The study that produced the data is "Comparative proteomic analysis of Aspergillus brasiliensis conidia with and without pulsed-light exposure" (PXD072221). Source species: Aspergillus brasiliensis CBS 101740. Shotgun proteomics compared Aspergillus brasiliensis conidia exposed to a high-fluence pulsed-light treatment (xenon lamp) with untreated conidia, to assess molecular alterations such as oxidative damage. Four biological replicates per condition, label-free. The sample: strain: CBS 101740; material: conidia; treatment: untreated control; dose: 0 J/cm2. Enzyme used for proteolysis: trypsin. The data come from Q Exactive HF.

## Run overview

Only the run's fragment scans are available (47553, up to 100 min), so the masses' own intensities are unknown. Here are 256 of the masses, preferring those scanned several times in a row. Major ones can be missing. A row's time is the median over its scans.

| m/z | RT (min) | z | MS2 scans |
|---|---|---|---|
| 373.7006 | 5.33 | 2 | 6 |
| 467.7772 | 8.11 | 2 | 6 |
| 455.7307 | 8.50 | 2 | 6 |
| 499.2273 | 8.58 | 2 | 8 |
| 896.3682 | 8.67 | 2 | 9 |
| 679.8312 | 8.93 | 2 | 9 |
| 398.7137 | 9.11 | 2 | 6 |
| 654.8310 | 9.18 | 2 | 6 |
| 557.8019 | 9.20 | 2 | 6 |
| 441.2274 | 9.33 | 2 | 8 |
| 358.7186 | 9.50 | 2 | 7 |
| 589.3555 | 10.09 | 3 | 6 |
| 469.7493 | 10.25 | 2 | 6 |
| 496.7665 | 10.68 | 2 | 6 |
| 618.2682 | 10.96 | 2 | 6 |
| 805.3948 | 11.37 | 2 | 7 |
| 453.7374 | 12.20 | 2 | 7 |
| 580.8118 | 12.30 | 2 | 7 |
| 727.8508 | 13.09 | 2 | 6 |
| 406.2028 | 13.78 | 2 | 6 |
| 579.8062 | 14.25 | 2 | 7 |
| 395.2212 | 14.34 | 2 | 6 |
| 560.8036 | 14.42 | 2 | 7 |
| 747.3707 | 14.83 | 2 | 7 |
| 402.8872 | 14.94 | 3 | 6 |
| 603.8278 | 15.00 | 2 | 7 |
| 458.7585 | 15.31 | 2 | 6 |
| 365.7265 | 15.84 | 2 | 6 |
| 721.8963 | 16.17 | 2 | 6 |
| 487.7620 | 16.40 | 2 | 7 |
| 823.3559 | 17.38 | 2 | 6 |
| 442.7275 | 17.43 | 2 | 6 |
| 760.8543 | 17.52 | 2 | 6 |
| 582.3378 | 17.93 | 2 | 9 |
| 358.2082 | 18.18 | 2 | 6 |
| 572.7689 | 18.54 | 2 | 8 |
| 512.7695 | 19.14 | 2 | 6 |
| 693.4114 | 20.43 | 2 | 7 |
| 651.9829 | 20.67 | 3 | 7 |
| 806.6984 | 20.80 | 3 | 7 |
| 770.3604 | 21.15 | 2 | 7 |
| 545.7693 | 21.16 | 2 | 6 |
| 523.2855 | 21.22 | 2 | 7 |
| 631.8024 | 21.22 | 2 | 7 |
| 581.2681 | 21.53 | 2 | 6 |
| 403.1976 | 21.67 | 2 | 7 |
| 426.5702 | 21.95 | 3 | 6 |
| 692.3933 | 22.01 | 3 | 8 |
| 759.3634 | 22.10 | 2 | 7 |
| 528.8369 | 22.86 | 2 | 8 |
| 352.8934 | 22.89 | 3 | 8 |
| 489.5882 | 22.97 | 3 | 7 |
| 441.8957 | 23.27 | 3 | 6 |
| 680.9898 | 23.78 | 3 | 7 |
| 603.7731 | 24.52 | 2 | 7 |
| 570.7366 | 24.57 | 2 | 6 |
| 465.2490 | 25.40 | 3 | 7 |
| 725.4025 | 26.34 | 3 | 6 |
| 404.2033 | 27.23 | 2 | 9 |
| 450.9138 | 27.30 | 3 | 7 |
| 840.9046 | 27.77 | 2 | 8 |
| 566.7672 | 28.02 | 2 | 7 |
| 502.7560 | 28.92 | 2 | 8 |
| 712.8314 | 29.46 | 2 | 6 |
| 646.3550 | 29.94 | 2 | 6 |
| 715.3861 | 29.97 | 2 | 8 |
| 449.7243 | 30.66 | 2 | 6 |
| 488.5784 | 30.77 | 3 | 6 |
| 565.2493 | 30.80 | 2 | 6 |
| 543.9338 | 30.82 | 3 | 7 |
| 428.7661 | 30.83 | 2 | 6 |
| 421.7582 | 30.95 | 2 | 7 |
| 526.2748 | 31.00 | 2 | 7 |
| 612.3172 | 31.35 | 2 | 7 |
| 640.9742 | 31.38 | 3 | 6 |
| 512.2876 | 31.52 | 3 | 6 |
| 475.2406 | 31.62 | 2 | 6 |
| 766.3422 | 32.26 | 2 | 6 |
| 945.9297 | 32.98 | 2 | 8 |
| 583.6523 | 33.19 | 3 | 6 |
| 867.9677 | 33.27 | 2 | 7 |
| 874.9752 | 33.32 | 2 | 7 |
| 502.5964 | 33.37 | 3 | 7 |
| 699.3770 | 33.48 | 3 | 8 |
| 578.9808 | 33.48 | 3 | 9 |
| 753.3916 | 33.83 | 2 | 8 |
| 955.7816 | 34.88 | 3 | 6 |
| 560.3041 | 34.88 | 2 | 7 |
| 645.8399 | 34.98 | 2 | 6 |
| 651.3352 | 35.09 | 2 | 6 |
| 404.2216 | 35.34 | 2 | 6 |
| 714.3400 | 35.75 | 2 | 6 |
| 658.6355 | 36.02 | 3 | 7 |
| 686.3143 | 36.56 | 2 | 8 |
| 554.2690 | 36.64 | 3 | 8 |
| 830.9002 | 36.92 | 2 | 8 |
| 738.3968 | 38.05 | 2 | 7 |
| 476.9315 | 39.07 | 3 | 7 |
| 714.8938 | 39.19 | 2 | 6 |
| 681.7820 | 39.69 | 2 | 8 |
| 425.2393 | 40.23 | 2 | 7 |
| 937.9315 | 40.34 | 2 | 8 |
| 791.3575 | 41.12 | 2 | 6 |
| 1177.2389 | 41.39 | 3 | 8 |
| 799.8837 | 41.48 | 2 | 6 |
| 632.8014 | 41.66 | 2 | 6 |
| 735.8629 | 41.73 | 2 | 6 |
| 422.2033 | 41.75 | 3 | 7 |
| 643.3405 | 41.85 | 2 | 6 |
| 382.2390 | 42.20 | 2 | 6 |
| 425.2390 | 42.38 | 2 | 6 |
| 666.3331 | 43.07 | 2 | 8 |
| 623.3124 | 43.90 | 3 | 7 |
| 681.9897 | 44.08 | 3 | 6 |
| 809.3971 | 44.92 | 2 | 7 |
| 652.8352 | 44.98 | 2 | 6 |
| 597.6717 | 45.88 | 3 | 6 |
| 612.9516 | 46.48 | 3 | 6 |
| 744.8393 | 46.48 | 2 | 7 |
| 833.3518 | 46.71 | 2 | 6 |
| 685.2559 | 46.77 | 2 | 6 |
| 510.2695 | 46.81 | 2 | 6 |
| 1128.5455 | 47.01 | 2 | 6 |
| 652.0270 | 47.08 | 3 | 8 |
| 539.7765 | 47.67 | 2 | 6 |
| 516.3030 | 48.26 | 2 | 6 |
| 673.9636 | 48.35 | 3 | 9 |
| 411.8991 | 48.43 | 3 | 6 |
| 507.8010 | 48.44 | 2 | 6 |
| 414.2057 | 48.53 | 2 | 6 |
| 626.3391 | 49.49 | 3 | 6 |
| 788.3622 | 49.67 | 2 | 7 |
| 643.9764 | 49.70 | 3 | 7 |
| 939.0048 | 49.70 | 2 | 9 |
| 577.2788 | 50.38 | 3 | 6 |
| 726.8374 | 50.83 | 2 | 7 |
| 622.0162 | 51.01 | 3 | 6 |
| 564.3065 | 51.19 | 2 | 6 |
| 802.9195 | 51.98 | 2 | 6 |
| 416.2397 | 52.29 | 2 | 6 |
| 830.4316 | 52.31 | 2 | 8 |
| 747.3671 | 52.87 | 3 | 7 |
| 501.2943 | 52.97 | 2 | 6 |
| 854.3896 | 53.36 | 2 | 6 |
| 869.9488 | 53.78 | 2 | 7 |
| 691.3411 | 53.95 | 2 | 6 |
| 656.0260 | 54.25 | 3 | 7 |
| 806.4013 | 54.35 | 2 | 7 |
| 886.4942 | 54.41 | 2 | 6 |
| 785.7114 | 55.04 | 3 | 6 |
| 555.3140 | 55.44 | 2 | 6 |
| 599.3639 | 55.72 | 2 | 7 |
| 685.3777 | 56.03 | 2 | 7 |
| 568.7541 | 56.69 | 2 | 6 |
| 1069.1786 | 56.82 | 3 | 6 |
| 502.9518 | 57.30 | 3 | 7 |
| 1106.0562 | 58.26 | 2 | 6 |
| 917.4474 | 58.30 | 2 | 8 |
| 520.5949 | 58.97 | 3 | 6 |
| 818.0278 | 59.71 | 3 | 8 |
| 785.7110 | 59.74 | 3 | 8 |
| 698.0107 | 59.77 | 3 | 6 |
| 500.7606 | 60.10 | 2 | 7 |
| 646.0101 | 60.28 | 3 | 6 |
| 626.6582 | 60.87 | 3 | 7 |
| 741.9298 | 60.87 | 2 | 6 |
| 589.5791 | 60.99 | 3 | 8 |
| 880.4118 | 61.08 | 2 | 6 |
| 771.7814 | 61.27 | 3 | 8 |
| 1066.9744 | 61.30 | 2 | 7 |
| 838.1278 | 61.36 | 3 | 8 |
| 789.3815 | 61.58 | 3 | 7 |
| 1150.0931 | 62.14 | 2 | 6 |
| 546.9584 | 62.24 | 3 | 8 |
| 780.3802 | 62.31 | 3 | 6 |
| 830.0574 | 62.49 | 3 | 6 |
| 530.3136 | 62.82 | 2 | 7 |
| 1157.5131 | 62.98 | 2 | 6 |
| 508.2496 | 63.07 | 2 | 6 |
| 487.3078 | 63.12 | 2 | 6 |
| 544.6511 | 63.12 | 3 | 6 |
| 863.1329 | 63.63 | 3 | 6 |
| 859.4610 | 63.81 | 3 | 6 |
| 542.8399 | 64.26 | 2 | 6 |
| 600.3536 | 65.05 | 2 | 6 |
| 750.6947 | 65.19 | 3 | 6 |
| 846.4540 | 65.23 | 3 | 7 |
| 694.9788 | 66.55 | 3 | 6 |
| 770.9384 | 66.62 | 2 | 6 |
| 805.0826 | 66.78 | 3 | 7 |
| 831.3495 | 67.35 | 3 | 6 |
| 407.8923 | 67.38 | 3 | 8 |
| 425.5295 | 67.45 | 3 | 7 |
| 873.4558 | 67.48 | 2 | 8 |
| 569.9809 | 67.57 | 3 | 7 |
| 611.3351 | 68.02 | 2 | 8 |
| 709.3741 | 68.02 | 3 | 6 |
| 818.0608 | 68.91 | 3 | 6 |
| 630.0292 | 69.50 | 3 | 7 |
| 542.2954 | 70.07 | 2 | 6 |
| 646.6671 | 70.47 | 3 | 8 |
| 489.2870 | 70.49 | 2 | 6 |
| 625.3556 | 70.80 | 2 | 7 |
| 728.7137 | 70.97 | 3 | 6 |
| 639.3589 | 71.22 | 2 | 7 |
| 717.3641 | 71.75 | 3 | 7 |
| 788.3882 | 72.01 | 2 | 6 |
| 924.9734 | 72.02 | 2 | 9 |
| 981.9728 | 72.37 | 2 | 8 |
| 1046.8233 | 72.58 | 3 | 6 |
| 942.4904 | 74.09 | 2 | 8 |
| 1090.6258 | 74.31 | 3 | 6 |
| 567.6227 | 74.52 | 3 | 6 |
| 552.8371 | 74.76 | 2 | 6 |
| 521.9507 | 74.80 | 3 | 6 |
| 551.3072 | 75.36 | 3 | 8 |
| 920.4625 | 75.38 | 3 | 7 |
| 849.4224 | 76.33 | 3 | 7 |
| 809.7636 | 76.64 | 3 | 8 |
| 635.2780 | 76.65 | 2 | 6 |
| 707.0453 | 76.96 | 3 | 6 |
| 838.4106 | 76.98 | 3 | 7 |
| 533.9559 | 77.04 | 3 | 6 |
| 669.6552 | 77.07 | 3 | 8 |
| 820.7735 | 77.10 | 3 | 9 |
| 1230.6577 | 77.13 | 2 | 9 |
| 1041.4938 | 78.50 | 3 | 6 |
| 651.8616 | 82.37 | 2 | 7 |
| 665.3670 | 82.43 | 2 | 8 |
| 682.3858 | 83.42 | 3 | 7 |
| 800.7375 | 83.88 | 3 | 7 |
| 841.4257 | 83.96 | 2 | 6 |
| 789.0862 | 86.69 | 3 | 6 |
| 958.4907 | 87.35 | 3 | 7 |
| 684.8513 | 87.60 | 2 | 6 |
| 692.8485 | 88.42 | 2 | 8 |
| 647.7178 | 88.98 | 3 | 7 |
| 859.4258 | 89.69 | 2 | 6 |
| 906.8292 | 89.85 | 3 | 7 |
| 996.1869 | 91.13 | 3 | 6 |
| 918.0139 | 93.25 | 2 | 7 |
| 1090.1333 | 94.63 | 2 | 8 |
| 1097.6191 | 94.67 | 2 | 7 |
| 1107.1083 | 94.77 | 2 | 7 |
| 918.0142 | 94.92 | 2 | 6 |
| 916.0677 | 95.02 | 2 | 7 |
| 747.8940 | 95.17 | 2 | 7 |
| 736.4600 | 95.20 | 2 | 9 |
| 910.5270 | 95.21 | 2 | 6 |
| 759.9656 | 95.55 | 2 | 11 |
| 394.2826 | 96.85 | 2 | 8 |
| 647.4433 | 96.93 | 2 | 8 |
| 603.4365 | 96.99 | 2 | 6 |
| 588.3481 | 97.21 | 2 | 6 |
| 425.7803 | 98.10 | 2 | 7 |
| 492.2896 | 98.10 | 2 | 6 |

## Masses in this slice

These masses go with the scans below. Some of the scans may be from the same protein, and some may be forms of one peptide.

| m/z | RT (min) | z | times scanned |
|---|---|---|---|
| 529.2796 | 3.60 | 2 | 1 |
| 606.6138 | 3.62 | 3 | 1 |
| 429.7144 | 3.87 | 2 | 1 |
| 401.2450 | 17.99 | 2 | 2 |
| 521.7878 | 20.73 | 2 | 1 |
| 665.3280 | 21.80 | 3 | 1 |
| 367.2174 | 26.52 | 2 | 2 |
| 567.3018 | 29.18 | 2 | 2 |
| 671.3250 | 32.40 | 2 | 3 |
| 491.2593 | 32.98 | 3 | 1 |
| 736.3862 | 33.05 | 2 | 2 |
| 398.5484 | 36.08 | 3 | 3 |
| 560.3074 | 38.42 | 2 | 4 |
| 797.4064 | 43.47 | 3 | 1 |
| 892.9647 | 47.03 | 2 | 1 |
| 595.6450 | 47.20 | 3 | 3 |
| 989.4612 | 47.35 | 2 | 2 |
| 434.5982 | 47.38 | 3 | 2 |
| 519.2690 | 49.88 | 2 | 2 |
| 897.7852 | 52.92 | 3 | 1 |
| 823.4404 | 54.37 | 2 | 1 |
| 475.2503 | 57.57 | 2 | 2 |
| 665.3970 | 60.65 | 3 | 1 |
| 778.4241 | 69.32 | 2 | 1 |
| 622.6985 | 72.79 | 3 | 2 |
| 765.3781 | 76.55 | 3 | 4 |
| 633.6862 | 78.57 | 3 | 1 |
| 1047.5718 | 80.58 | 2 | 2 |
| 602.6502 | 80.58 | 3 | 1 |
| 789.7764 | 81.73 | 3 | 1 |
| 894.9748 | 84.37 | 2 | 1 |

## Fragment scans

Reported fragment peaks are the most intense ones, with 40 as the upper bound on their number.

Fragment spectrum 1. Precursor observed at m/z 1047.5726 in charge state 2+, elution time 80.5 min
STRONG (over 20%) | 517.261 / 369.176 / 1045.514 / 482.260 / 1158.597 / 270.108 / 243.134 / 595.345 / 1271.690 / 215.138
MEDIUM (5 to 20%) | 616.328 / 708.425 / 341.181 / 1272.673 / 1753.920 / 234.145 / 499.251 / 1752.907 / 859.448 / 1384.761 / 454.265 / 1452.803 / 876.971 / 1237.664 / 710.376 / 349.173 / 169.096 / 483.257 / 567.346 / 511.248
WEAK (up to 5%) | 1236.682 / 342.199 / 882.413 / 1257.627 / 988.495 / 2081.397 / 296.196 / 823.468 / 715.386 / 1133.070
Peptide call: ELVPGDVIIIGEGSVVPADSK
Probability: 98%
Not ruled out: none found
Source protein: Plasma membrane ATPase (ASPBRDRAFT_131155, A0A1L9UCL1)
Fragment annotation:
169.096: PA internal
215.138: a2
234.145: y2
243.134: b2
270.108: PGD internal
296.196: VVP internal
342.199: b3
349.173: y3
369.176: VPGD internal
482.260: PGDVI internal
499.251: y5-H2O
517.261: y5
595.345: PGDVII internal
616.328: y6
710.376: b7
715.386: y7
823.468: b8
859.448: y9
876.971: y18²⁺
988.495: y10
1045.514: y11
1158.597: y12
1271.690: y13
1384.761: y14
1752.907: y18
1753.920: y18 13C

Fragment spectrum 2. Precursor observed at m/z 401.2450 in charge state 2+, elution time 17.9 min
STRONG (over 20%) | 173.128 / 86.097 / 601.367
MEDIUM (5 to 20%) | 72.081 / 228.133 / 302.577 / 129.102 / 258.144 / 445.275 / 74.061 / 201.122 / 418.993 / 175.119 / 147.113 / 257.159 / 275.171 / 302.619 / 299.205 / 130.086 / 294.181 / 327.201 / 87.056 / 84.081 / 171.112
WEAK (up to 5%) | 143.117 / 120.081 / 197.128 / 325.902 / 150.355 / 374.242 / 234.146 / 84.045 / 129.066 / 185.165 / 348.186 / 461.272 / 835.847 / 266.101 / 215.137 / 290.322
Peptide call: SLGVAVQK
Probability: 99%
Not ruled out: none found
Source protein: Plasma membrane ATPase (ASPBRDRAFT_131155, A0A1L9UCL1)
Fragment annotation:
72.081: Imm-V
84.045: Imm-Q-NH3
84.081: Imm-K-NH3
86.097: Imm-L/I
129.102: y1-H2O
130.086: y1-NH3
143.117: LG-CO internal
147.113: y1
171.112: LG internal
173.128: a2
201.122: b2
228.133: VQ internal
257.159: y2-H2O
258.144: b3
275.171: y2
327.201: GVAV internal
374.242: y3
445.275: y4
601.367: y6

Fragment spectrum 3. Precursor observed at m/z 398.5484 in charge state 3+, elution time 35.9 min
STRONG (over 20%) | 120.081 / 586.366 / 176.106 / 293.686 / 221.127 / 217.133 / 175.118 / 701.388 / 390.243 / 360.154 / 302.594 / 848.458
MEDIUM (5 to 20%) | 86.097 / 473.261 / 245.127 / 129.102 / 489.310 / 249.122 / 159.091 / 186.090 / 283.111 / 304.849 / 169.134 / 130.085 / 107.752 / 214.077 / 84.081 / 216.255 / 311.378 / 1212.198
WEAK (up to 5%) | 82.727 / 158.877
Peptide call: FTPFDPVSKR
Probability: 99%
Not ruled out: none found
Source protein: Plasma membrane ATPase (ASPBRDRAFT_131155, A0A1L9UCL1)
Fragment annotation:
84.081: Imm-K-NH3
120.081: Imm-F
175.118: y1
217.133: PF-CO internal
221.127: a2
245.127: PF internal
249.122: b2
293.686: y5²⁺
360.154: PFD internal
390.243: y3
473.261: y8²⁺
489.310: y4
586.366: y5
701.388: y6
848.458: y7

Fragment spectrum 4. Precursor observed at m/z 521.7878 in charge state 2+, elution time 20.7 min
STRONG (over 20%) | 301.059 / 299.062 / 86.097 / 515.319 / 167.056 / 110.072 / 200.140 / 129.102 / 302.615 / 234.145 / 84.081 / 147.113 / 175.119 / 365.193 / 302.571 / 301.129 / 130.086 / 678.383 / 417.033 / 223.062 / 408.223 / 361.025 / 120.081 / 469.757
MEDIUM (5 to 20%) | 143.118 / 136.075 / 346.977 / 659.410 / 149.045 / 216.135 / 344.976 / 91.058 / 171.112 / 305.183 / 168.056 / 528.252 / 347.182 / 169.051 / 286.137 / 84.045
Peptide call: NLHYPLASK
Probability: 99%
Not ruled out: none found
Source protein: Inosine-5'-monophosphate dehydrogenase (ASPBRDRAFT_42584, A0A1L9UMC6)
Fragment annotation:
84.081: Imm-K-NH3
86.097: Imm-L/I
110.072: Imm-H
129.102: y1-H2O
130.086: y1-NH3
136.075: Imm-Y
147.113: y1
200.140: a2
216.135: y2-H2O
234.145: y2
301.129: HY internal
305.183: y3
347.182: b3-H2O
365.193: b3
408.223: y7²⁺
515.319: y5
528.252: b4
678.383: y6

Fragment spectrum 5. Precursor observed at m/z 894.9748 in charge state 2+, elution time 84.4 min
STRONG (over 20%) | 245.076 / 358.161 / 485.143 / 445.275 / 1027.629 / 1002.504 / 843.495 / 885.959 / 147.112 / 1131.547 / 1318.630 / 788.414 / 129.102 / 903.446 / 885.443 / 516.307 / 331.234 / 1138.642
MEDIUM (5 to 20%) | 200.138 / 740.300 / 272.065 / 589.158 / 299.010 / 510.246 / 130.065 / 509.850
Peptide call: QC(cam)SSGLQAIVDIANALK via the M+1 peak
Probability: 90%
Not ruled out: none found
Source protein: acetyl-CoA C-acyltransferase (ASPBRDRAFT_153816, A0A1L9UH23)
Fragment annotation:
129.102: y1-H2O
147.112: y1
272.065: b2-NH3
331.234: y3
445.275: y4
516.307: y5
843.495: y8
885.959: precursor-NH3²⁺
1027.629: y10
1138.642: y11-NH3

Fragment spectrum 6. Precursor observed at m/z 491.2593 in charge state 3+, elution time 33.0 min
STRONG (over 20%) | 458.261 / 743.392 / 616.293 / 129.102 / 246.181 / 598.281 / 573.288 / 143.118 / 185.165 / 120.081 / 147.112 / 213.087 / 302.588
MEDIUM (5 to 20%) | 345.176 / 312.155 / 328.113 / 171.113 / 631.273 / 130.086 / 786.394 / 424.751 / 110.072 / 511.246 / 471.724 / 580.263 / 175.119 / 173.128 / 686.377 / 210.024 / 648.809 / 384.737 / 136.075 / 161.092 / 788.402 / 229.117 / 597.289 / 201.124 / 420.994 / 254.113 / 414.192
Peptide call: KTDPSSLGIDPDVK
Probability: 99%
Not ruled out: none found
Source protein: Carboxypeptidase (ASPBRDRAFT_148929, A0A1L9UNY5)
Fragment annotation:
129.102: y1-H2O
130.086: y1-NH3
143.118: LG-CO internal
147.112: y1
171.113: LG internal
173.128: SL-CO internal
201.124: SL internal
213.087: DP internal
229.117: ID internal
246.181: y2
312.155: PDV internal
328.113: DPD internal
345.176: b3
458.261: y4
511.246: b5-H2O
573.288: y5
598.281: b6-H2O
616.293: b6
686.377: y6
743.392: y7
786.394: b8

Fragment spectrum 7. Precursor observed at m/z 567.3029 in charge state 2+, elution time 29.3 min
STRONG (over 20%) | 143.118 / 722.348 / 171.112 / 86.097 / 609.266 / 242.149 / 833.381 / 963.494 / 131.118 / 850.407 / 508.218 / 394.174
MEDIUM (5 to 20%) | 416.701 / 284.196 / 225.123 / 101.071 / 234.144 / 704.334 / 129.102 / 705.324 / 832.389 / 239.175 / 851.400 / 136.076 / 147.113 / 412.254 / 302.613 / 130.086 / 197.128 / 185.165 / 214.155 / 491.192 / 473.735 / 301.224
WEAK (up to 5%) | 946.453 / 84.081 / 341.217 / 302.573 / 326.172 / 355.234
Peptide call: AVLQLTNC(cam)SK
Probability: 99%
Not ruled out: none found
Source protein: Plasma membrane ATPase (ASPBRDRAFT_131155, A0A1L9UCL1)
Fragment annotation:
84.081: Imm-K-NH3
86.097: Imm-L/I
101.071: Imm-Q
129.102: y1-H2O
130.086: y1-NH3
143.118: a2
147.113: y1
171.112: b2
214.155: LQ-CO internal
234.144: y2
242.149: LQ internal
284.196: b3
341.217: VLQ internal
355.234: LQL internal
394.174: y3
412.254: b4
416.701: y7-H2O²⁺
473.735: y8-NH3²⁺
491.192: y4-NH3
508.218: y4
609.266: y5
704.334: y6-H2O
705.324: y6-NH3
722.348: y6
832.389: y7-H2O
833.381: y7-NH3
850.407: y7
963.494: y8

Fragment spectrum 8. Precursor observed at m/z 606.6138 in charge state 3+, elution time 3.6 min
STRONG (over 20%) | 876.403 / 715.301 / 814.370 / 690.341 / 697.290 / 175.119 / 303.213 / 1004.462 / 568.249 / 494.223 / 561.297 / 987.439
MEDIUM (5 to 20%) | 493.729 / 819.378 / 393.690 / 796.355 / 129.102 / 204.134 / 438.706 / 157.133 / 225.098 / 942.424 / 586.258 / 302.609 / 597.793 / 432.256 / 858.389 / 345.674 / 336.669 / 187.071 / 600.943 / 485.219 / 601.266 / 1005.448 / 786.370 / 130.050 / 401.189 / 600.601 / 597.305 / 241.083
Peptide call: EGGRGD(me)EVQGEEEEKR
Probability: 50%
Not ruled out: EGGR(me)GDEVQGEEEEKR (confidence 30%); E(me)GGRGDEVQGEEEEKR (confidence 10%)
Source protein: Plasma membrane ATPase (ASPBRDRAFT_131155, A0A1L9UCL1)
Fragment annotation for the first candidate:
175.119: y1
187.071: b2
303.213: y2
336.669: y5-H2O²⁺
345.674: y5²⁺
401.189: y6-H2O²⁺
432.256: y3
438.706: y7²⁺
493.729: y8-H2O²⁺
494.223: y8-NH3²⁺
561.297: y4
568.249: b6-H2O
586.258: b6
600.943: precursor-NH3³⁺
690.341: y5
697.290: b7-H2O
715.301: b7
786.370: a8
796.355: b8-H2O
814.370: b8
819.378: y6
858.389: y7-H2O
876.403: y7
942.424: b9
987.439: y8-NH3
1004.462: y8

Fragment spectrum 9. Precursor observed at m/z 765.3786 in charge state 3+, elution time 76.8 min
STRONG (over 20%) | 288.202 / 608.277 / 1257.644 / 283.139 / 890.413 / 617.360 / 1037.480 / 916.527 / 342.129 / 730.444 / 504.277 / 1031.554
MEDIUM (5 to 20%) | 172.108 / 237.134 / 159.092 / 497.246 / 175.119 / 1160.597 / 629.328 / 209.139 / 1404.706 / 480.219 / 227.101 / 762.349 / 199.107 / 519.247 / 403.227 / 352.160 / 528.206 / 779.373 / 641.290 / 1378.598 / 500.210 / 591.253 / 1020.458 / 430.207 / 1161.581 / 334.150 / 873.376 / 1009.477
Peptide call: HVDQQPGQFPEDWLITDIR
Probability: 99%
Not ruled out: none found
Source protein: Plasma membrane ATPase (ASPBRDRAFT_131155, A0A1L9UCL1)
Fragment annotation:
159.092: Imm-W
175.119: y1
199.107: PE-CO internal
209.139: a2
227.101: PE internal
237.134: b2
283.139: QPG internal
288.202: y2
334.150: b3-H2O
342.129: PED internal
352.160: b3
403.227: y3
430.207: PGQF internal
480.219: b4
504.277: y4
519.247: b9²⁺
528.206: PEDW internal
591.253: b5-NH3
608.277: b5
617.360: y5
629.328: y10²⁺
641.290: PEDWL internal
730.444: y6
762.349: b7
873.376: b8-NH3
890.413: b8
916.527: y7
1009.477: a9
1020.458: b9-NH3
1031.554: y8
1037.480: b9
1160.597: y9
1257.644: y10
1378.598: b12
1404.706: y11

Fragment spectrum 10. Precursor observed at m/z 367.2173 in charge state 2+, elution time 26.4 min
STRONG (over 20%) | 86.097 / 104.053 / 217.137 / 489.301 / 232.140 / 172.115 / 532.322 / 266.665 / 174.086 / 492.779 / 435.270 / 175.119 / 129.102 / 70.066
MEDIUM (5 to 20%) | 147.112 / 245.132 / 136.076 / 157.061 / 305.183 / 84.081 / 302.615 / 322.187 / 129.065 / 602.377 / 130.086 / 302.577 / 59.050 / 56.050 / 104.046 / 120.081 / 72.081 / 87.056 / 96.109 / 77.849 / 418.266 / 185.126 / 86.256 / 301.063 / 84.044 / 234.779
Peptide call: MLALGTK
Probability: 98%
Not ruled out: none found
Source protein: Plasma membrane ATPase (ASPBRDRAFT_131155, A0A1L9UCL1)
Fragment annotation:
84.081: Imm-K-NH3
86.097: Imm-L/I
104.053: Imm-M
129.102: y1-H2O
130.086: y1-NH3
147.112: y1
185.126: LA internal
217.137: a2
245.132: b2
305.183: y3
418.266: y4
489.301: y5
602.377: y6

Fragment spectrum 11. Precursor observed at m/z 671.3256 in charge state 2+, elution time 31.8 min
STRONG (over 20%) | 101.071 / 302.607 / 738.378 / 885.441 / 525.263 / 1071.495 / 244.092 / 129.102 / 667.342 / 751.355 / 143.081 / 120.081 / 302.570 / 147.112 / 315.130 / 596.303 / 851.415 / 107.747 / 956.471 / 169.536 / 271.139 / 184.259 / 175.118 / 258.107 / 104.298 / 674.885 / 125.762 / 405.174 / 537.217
Peptide call: AAQDAFAAASYQK
Probability: 99%
Not ruled out: none found
Source protein: acetyl-CoA C-acyltransferase (ASPBRDRAFT_153816, A0A1L9UH23)
Fragment annotation:
101.071: Imm-Q
120.081: Imm-F
129.102: y1-H2O
143.081: b2
147.112: y1
244.092: QD internal
271.139: b3
315.130: AQD internal
405.174: DAFA internal
525.263: y4
596.303: y5
667.342: y6
738.378: y7
885.441: y8
956.471: y9
1071.495: y10

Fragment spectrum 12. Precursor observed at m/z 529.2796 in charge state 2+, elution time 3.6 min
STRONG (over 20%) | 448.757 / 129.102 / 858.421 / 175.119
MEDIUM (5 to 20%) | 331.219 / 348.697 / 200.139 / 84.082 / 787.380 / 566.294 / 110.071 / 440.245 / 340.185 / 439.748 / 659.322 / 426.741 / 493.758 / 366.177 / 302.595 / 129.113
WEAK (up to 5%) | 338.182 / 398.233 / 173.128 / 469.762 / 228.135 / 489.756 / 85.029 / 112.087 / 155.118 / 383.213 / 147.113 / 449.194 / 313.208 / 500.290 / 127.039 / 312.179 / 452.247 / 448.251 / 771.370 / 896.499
Peptide call: AKAQEFAHR
Probability: 99%
Not ruled out: none found
Source protein: Plasma membrane ATPase (ASPBRDRAFT_131155, A0A1L9UCL1)
Fragment annotation:
84.082: Imm-K-NH3
110.071: Imm-H
112.087: Imm-R-NH3
129.113: Imm-R
175.119: y1
200.139: b2
312.179: y2
338.182: b6²⁺
383.213: y3
493.758: y8²⁺
659.322: y5
787.380: y6
858.421: y7

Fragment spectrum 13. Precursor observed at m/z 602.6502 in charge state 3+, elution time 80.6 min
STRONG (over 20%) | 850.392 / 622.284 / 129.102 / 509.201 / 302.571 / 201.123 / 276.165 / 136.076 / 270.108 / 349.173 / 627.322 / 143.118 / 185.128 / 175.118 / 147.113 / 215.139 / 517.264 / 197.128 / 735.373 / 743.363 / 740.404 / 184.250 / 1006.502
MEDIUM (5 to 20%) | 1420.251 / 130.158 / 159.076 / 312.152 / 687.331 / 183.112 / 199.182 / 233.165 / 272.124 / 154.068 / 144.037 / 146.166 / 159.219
Peptide call: LTAIESLAGVDILC(cam)SDK via the M+1 peak
Probability: 99%
Not ruled out: none found
Source protein: Plasma membrane ATPase (ASPBRDRAFT_131155, A0A1L9UCL1)
Fragment annotation:
129.102: y1-H2O
147.113: y1
197.128: b2-H2O
215.139: b2
272.124: GVD internal
349.173: y3
509.201: y4
622.284: y5
735.373: y6
850.392: y7
1006.502: y9

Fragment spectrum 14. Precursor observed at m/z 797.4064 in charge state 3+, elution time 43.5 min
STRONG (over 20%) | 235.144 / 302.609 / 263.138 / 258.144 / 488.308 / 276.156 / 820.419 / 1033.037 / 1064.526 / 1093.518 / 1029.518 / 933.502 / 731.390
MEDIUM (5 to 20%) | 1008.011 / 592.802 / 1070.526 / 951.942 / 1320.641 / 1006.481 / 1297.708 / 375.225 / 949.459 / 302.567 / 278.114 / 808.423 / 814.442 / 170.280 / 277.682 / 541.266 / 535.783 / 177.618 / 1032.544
Peptide call: VYNSDKLIHGGLSGAM(ox)AGDLVEK
Probability: 99%
Not ruled out: none found
Source protein: Plasma membrane ATPase (ASPBRDRAFT_131155, A0A1L9UCL1)
Fragment annotation:
235.144: a2
258.144: y2-H2O
263.138: b2
276.156: y2
278.114: YN internal
375.225: y3
488.308: y4
535.783: b9²⁺
592.802: b11²⁺
731.390: y7
820.419: b7
933.502: b8
949.459: y9
951.942: b19²⁺
1006.481: y10
1029.518: y11-CH4SO
1064.526: y21²⁺
1093.518: y11
1297.708: b12
1320.641: y14

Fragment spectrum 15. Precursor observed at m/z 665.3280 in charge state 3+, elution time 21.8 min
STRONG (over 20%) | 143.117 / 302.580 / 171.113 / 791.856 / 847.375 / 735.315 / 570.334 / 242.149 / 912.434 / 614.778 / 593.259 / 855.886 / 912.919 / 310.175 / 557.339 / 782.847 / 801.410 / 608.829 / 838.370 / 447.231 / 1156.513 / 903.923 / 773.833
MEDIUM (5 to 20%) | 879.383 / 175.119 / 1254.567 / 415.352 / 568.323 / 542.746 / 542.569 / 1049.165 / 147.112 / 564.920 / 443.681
Peptide call: AVLQLTNC(cam)SKETSDHYK
Probability: 99%
Not ruled out: none found
Source protein: Plasma membrane ATPase (ASPBRDRAFT_131155, A0A1L9UCL1)
Fragment annotation:
143.117: a2
147.112: y1
171.113: b2
242.149: LQ internal
310.175: y2
447.231: y3
735.315: y12²⁺
782.847: y13-H2O²⁺
791.856: y13²⁺
847.375: y14-NH3²⁺
855.886: y14²⁺
879.383: y7
903.923: y15-NH3²⁺
912.434: y15²⁺

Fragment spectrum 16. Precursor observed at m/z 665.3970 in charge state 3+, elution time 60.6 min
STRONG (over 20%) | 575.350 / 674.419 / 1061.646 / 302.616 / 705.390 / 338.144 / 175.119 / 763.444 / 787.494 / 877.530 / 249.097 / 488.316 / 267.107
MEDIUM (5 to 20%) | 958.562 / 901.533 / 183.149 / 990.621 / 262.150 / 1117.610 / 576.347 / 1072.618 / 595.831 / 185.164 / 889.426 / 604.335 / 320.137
Peptide call: KGKLPIVDANGNLVSLLSR
Probability: 99%
Not ruled out: none found
Source protein: Inosine-5'-monophosphate dehydrogenase (ASPBRDRAFT_42584, A0A1L9UMC6)
Fragment annotation:
175.119: y1
262.150: y2
488.316: y4
575.350: y5
595.831: b12-NH3²⁺
604.335: b12²⁺
674.419: y6
787.494: y7
901.533: y8
958.562: y9
1072.618: y10

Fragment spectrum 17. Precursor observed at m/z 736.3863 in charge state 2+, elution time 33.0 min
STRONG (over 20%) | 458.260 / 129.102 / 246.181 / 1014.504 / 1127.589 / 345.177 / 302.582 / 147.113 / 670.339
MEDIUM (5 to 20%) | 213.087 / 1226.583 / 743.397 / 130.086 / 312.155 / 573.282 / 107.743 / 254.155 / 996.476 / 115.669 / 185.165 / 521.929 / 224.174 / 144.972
Same neutral mass as scan 6, at another charge and at about the same time. The peaks in common include that scan's b3, y1, y2, y4, y5 and y7.
Peptide call: KTDPSSLGIDPDVK
Probability: 90%
Not ruled out: none found
Source protein: Carboxypeptidase (ASPBRDRAFT_148929, A0A1L9UNY5)
Fragment annotation:
129.102: y1-H2O
130.086: y1-NH3
147.113: y1
213.087: DP internal
246.181: y2
312.155: PDV internal
345.177: b3
458.260: y4
573.282: y5
743.397: y7
1014.504: b10
1127.589: y11
1226.583: b12

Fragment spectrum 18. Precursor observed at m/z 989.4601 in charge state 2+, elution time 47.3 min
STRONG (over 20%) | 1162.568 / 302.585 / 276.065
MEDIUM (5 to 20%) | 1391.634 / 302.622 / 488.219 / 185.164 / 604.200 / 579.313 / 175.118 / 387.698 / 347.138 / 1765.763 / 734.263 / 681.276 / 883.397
Peptide call: VIC(cam)DVNDPNGWEEFKR
Probability: 90%
Not ruled out: none found
Source protein: Plasma membrane ATPase (ASPBRDRAFT_131155, A0A1L9UCL1)
Fragment annotation:
175.118: y1
185.164: a2
276.065: C(cam)D internal
488.219: b4
1162.568: y9
1391.634: y11
1765.763: y14

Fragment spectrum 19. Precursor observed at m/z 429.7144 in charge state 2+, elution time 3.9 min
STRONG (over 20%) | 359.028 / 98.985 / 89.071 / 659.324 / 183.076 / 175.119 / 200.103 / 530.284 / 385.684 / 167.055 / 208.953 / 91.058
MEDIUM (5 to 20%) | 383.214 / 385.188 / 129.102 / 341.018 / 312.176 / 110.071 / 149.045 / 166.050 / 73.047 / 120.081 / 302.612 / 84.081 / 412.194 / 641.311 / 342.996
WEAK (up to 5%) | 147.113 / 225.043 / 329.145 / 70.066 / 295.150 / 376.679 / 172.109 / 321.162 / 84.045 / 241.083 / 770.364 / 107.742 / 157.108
Relative to scan 12, the neutral mass is about 199.13 Da lighter. Shared peaks include scan 12's y1, y2, y3 and y5.
Peptide call: AQEFAHR
Probability: 99%
Not ruled out: none found
Source protein: Plasma membrane ATPase (ASPBRDRAFT_131155, A0A1L9UCL1)
Fragment annotation:
84.045: Imm-E-H2O
110.071: Imm-H
120.081: Imm-F
157.108: y1-H2O
172.109: a2
175.119: y1
183.076: b2-NH3
200.103: b2
295.150: y2-NH3
312.176: y2
321.162: y5-H2O²⁺
329.145: b3
383.214: y3
385.188: y6-H2O²⁺
385.684: y6-NH3²⁺
530.284: y4
641.311: y5-H2O
659.324: y5
770.364: y6-NH3

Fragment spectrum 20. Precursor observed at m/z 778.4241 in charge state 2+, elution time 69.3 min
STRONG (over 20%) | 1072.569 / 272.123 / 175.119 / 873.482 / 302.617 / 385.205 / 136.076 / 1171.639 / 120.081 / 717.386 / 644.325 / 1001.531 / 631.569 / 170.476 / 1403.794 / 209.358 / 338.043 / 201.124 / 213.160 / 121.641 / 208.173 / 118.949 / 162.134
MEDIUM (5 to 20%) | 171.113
Peptide call: DGVLVAQGVAGSVLDR
Probability: 90%
Not ruled out: none found
Source protein: Inosine-5'-monophosphate dehydrogenase (ASPBRDRAFT_42584, A0A1L9UMC6)
Fragment annotation:
171.113: VA internal
175.119: y1
213.160: VL internal
272.123: b3
385.205: b4
717.386: y7
873.482: y9
1001.531: y10
1072.569: y11
1171.639: y12

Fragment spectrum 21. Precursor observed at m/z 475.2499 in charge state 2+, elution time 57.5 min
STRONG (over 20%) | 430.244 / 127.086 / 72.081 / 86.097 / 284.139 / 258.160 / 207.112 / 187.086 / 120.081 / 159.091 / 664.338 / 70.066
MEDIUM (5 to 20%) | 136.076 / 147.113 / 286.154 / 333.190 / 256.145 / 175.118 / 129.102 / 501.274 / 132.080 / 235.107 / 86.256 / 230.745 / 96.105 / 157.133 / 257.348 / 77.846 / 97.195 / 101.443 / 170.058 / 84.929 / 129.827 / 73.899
Peptide call: VWYAPWK
Probability: 99%
Not ruled out: none found
Source protein: Plasma membrane ATPase (ASPBRDRAFT_131155, A0A1L9UCL1)
Fragment annotation:
70.066: Imm-P
72.081: Imm-V
129.102: y1-H2O
136.076: Imm-Y
147.113: y1
159.091: Imm-W
207.112: YA-CO internal
235.107: YA internal
256.145: PW-CO internal
258.160: a2
284.139: PW internal
286.154: b2
333.190: y2
430.244: y3
501.274: y4
664.338: y5

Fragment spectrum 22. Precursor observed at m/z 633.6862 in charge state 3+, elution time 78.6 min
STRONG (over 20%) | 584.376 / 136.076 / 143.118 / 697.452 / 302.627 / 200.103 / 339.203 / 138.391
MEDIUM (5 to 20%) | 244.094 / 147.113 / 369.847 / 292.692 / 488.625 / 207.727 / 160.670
Peptide call: AQQAGLFNEEIIPLQVK via the M+1 peak
Probability: 90%
Not ruled out: none found
Source protein: acetyl-CoA C-acyltransferase (ASPBRDRAFT_153816, A0A1L9UH23)
Fragment annotation:
147.113: y1
200.103: b2
244.094: NE internal
292.692: y5²⁺
339.203: PLQ internal
584.376: y5

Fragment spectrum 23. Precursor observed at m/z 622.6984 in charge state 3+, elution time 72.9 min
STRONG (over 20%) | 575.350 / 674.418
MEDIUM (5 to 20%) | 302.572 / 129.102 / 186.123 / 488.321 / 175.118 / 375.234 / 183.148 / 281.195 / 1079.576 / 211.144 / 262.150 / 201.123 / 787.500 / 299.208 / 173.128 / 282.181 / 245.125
Against scan 16, this peptide measures about 128.10 Da lighter. Shared peaks include that scan's y1, y2, y4, y5, y6 and y7.
Peptide call: GKLPIVDANGNLVSLLSR
Probability: 99%
Not ruled out: none found
Source protein: Inosine-5'-monophosphate dehydrogenase (ASPBRDRAFT_42584, A0A1L9UMC6)
Fragment annotation:
173.128: SL-CO internal
175.118: y1
183.148: LP-CO internal
186.123: b2
201.123: SL internal
211.144: LP internal
245.125: y2-NH3
262.150: y2
281.195: b3-H2O
282.181: b3-NH3
299.208: b3
375.234: y3
488.321: y4
575.350: y5
674.418: y6
787.500: y7
1079.576: b11

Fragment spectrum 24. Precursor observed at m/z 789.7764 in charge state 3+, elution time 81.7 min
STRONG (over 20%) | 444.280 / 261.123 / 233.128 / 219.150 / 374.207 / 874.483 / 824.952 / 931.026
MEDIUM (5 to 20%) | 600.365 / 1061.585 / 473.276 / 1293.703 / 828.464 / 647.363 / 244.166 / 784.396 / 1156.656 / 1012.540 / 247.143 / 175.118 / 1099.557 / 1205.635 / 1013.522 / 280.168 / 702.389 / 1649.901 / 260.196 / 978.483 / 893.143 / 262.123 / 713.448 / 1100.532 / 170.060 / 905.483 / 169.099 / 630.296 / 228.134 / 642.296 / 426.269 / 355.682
Peptide call: FVPYLVAGVQHSLQDIGVPSLK
Probability: 90%
Not ruled out: none found
Source protein: Inosine-5'-monophosphate dehydrogenase (ASPBRDRAFT_42584, A0A1L9UMC6)
Fragment annotation:
219.150: a2
228.134: VQ internal
233.128: PY-CO internal
247.143: b2
260.196: y2
261.123: PY internal
374.207: PYL internal
426.269: y4-H2O
444.280: y4
473.276: VPYL internal
600.365: y6
647.363: y12²⁺
702.389: y13-H2O²⁺
713.448: y7
824.952: y16²⁺
874.483: y17²⁺
931.026: y18²⁺
1156.656: y11
1293.703: y12

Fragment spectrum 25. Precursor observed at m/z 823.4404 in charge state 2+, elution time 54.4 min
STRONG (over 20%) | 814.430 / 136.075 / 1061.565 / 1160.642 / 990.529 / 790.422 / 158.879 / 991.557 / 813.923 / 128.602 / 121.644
Peptide call: QAADVVASLKGDIAMR via the M+1 peak
Probability: 90%
Not ruled out: none found
Source protein: Plasma membrane ATPase (ASPBRDRAFT_131155, A0A1L9UCL1)
Fragment annotation:
790.422: y7
813.923: precursor-H2O²⁺
814.430: precursor-NH3²⁺
990.529: y9
1061.565: y10
1160.642: y11

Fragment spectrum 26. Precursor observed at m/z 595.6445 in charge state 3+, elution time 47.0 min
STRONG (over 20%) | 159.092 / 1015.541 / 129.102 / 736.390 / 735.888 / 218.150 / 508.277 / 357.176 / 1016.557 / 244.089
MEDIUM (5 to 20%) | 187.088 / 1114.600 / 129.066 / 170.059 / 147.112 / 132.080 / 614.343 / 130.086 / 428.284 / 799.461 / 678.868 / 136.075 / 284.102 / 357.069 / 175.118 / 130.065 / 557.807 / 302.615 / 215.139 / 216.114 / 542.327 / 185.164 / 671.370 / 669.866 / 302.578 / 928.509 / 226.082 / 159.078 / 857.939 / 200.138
Peptide call: AGWNELVSEKENPIAK
Probability: 99%
Not ruled out: none found
Source protein: Plasma membrane ATPase (ASPBRDRAFT_131155, A0A1L9UCL1)
Fragment annotation:
129.066: b2
129.102: y1-H2O
130.086: y1-NH3
147.112: y1
159.092: Imm-W
200.138: y2-H2O
218.150: y2
357.176: NEL internal
428.284: y4
508.277: y9²⁺
542.327: y5
557.807: y10²⁺
614.343: y11²⁺
669.866: y12-H2O²⁺
671.370: y6
678.868: y12²⁺
735.888: y13²⁺
736.390: y13²⁺ 13C
799.461: y7
928.509: y8
1015.541: y9
1114.600: y10

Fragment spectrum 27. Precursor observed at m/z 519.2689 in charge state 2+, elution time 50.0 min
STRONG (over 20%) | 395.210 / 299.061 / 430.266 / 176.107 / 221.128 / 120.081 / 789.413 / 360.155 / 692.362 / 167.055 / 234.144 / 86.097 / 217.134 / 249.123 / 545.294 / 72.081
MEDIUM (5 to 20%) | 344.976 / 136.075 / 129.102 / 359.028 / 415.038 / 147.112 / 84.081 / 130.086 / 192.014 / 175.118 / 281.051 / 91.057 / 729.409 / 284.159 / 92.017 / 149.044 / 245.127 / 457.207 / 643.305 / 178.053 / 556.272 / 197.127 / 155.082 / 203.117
Against scan 3, this peptide measures about 156.10 Da lighter. Shared peaks include scan 3's b2. Shifted by that mass, divided by the ion's charge: that scan's y3 to 234.144 (y2 here), y5 to 430.266 (y4 here), y6 to 545.294 (y5 here), y7 to 692.362 (y6 here), y8²⁺ to 395.210 (y7²⁺ here).
Peptide call: FTPFDPVSK
Probability: 99%
Not ruled out: none found
Source protein: Plasma membrane ATPase (ASPBRDRAFT_131155, A0A1L9UCL1)
Fragment annotation:
72.081: Imm-V
84.081: Imm-K-NH3
120.081: Imm-F
129.102: y1-H2O
130.086: y1-NH3
147.112: y1
197.127: PV internal
217.134: PF-CO internal
221.128: a2
234.144: y2
245.127: PF internal
249.123: b2
284.159: PVS internal
360.155: PFD internal
395.210: y7²⁺
430.266: y4
457.207: PFDP internal
545.294: y5
556.272: PFDPV internal
643.305: PFDPVS internal
692.362: y6
789.413: y7

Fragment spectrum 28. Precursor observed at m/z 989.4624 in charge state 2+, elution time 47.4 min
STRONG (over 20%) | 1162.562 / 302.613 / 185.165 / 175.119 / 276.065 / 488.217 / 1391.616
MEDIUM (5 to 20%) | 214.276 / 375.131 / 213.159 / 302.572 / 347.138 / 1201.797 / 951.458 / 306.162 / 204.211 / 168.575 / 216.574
Same precursor as scan 18 and at about the same time. Shared peaks include that scan's b4, y1, y9 and y11.
Peptide call: VIC(cam)DVNDPNGWEEFKR
Probability: 90%
Not ruled out: none found
Source protein: Plasma membrane ATPase (ASPBRDRAFT_131155, A0A1L9UCL1)
Fragment annotation:
175.119: y1
185.165: a2
213.159: b2
276.065: C(cam)D internal
375.131: C(cam)DV internal
488.217: b4
951.458: y7
1162.562: y9
1391.616: y11

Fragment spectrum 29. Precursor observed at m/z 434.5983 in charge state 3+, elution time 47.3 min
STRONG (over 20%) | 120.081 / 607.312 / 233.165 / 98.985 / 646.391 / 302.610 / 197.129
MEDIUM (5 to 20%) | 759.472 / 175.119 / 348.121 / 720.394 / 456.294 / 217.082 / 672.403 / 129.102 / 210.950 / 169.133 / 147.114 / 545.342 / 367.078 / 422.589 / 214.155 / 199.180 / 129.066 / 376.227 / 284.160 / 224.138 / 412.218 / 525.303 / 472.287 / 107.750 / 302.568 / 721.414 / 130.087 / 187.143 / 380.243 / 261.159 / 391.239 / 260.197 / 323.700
Peptide call: QISTLLTELKR
Probability: 90%
Not ruled out: none found
Source protein: acetyl-CoA C-acyltransferase (ASPBRDRAFT_153816, A0A1L9UH23)
Fragment annotation:
175.119: y1
214.155: a2
224.138: b2-H2O
323.700: y5²⁺
380.243: y6²⁺
412.218: b4-H2O
525.303: b5-H2O
545.342: y4
646.391: y5
759.472: y6

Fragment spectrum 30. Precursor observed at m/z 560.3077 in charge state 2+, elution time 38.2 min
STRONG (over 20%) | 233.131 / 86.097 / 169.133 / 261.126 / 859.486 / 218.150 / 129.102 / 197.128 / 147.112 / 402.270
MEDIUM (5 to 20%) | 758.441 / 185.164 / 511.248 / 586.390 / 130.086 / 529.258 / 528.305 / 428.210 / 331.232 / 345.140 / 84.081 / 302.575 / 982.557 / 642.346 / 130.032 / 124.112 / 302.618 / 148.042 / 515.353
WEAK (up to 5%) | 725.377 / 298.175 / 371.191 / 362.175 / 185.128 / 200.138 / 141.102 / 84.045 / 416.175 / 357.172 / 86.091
Peptide call: M(ox)LTGDAIAIAK
Probability: 50%
Not ruled out: M(ox)LTGDALAIAK (confidence 50%)
Source protein: Plasma membrane ATPase (ASPBRDRAFT_131155, A0A1L9UCL1)
Fragment annotation for the first candidate:
84.081: Imm-K-NH3
86.097: Imm-L/I
129.102: y1-H2O
130.086: y1-NH3
147.112: y1
185.128: AI internal
197.128: b2-CH4SO
200.138: y2-H2O
218.150: y2
233.131: a2
261.126: b2
298.175: b3-CH4SO
331.232: y3
345.140: TGDA internal
362.175: b3
371.191: DAIA internal
402.270: y4
515.353: y5
528.305: precursor-CH4SO²⁺
586.390: y6
725.377: b8-CH4SO
758.441: y8
859.486: y9

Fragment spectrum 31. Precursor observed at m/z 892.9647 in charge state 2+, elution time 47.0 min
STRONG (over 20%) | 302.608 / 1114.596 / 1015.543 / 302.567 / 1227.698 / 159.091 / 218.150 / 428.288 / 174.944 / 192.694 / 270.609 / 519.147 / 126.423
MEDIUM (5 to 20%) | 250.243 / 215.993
Same neutral mass as scan 26, in a different charge state and at about the same time. The peaks in common include that scan's y2, y4 and y9.
Peptide call: AGWNELVSEKENPIAK
Probability: 90%
Not ruled out: none found
Source protein: Plasma membrane ATPase (ASPBRDRAFT_131155, A0A1L9UCL1)
Fragment annotation:
159.091: Imm-W
218.150: y2
428.288: y4
1015.543: y9
1227.698: y11

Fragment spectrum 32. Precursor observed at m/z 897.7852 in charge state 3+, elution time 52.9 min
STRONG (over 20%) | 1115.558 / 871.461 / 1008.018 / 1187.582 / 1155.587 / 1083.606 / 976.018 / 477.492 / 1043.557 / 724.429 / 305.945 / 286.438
Peptide call: IGM(ox)GSGSAC(cam)ITQEVM(ox)AVGRPQAIAVR
Probability: 60%
Not ruled out: none of these (confidence 40%)
Source protein: Inosine-5'-monophosphate dehydrogenase (ASPBRDRAFT_42584, A0A1L9UMC6), if the peptide is right
Fragment annotation:
871.461: y16²⁺
976.018: y18-CH4SO²⁺
1008.018: y18²⁺
1115.558: y21²⁺
1155.587: y23-CH4SO²⁺
1187.582: y23²⁺

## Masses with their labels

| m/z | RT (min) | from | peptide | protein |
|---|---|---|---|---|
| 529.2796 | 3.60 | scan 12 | AKAQEFAHR | Plasma membrane ATPase (A0A1L9UCL1) |
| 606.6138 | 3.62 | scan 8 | EGGRGD(me)EVQGEEEEKR (site uncertain) | Plasma membrane ATPase (A0A1L9UCL1) |
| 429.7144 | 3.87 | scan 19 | AQEFAHR | Plasma membrane ATPase (A0A1L9UCL1) |
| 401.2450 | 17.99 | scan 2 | SLGVAVQK | Plasma membrane ATPase (A0A1L9UCL1) |
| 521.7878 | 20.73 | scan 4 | NLHYPLASK | Inosine-5'-monophosphate dehydrogenase (A0A1L9UMC6) |
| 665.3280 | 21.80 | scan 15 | AVLQLTNC(cam)SKETSDHYK | Plasma membrane ATPase (A0A1L9UCL1) |
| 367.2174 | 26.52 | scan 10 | MLALGTK | Plasma membrane ATPase (A0A1L9UCL1) |
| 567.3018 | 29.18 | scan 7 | AVLQLTNC(cam)SK | Plasma membrane ATPase (A0A1L9UCL1) |
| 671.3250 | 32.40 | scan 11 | AAQDAFAAASYQK | acetyl-CoA C-acyltransferase (A0A1L9UH23) |
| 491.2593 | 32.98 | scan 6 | KTDPSSLGIDPDVK | Carboxypeptidase (A0A1L9UNY5) |
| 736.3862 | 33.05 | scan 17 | KTDPSSLGIDPDVK | Carboxypeptidase (A0A1L9UNY5) |
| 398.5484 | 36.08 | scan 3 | FTPFDPVSKR | Plasma membrane ATPase (A0A1L9UCL1) |
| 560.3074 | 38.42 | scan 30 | M(ox)LTGDAIAIAK (I or L uncertain) | Plasma membrane ATPase (A0A1L9UCL1) |
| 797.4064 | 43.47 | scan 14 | VYNSDKLIHGGLSGAM(ox)AGDLVEK | Plasma membrane ATPase (A0A1L9UCL1) |
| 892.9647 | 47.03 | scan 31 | AGWNELVSEKENPIAK | Plasma membrane ATPase (A0A1L9UCL1) |
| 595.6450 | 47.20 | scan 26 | AGWNELVSEKENPIAK | Plasma membrane ATPase (A0A1L9UCL1) |
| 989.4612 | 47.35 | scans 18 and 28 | VIC(cam)DVNDPNGWEEFKR | Plasma membrane ATPase (A0A1L9UCL1) |
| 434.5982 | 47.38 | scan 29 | QISTLLTELKR | acetyl-CoA C-acyltransferase (A0A1L9UH23) |
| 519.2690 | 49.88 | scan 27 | FTPFDPVSK | Plasma membrane ATPase (A0A1L9UCL1) |
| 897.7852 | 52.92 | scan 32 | IGM(ox)GSGSAC(cam)ITQEVM(ox)AVGRPQAIAVR (uncertain) | Inosine-5'-monophosphate dehydrogenase (A0A1L9UMC6), if the peptide is right |
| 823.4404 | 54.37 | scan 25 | QAADVVASLKGDIAMR via the M+1 peak | Plasma membrane ATPase (A0A1L9UCL1) |
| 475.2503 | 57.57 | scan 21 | VWYAPWK | Plasma membrane ATPase (A0A1L9UCL1) |
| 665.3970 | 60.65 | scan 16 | KGKLPIVDANGNLVSLLSR | Inosine-5'-monophosphate dehydrogenase (A0A1L9UMC6) |
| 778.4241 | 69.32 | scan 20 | DGVLVAQGVAGSVLDR | Inosine-5'-monophosphate dehydrogenase (A0A1L9UMC6) |
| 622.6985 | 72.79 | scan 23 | GKLPIVDANGNLVSLLSR | Inosine-5'-monophosphate dehydrogenase (A0A1L9UMC6) |
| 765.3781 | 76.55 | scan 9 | HVDQQPGQFPEDWLITDIR | Plasma membrane ATPase (A0A1L9UCL1) |
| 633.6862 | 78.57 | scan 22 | AQQAGLFNEEIIPLQVK via the M+1 peak | acetyl-CoA C-acyltransferase (A0A1L9UH23) |
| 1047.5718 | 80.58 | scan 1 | ELVPGDVIIIGEGSVVPADSK | Plasma membrane ATPase (A0A1L9UCL1) |
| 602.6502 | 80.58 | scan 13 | LTAIESLAGVDILC(cam)SDK via the M+1 peak | Plasma membrane ATPase (A0A1L9UCL1) |
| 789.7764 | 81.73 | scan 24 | FVPYLVAGVQHSLQDIGVPSLK | Inosine-5'-monophosphate dehydrogenase (A0A1L9UMC6) |
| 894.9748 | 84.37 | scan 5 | QC(cam)SSGLQAIVDIANALK via the M+1 peak | acetyl-CoA C-acyltransferase (A0A1L9UH23) |

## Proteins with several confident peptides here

- Scans 1, 2, 3, 7, 8, 9, 10, 12, 13, 14, 15, 18, 19, 21, 25, 26, 27, 28, 30 and 31: 18 peptides of Plasma membrane ATPase (ASPBRDRAFT_131155, A0A1L9UCL1). These scans cover residues 59-81, 89-107, 122-137, 186-201, 217-253, 441-457, 527-536, 557-582, 586-593, 630-640 and 645-674 of its 1016 residues.
- Scans 4, 16, 20, 23 and 24: 5 peptides of Inosine-5'-monophosphate dehydrogenase (ASPBRDRAFT_42584, A0A1L9UMC6). These scans cover residues 133-151, 157-165, 376-391 and 397-418 of its 456 residues. Scan 32 may belong here too.
- Scans 5, 11, 22 and 29: 4 peptides of acetyl-CoA C-acyltransferase (ASPBRDRAFT_153816, A0A1L9UH23). These scans cover residues 118-134, 194-206, 210-226 and 384-394 of its 419 residues.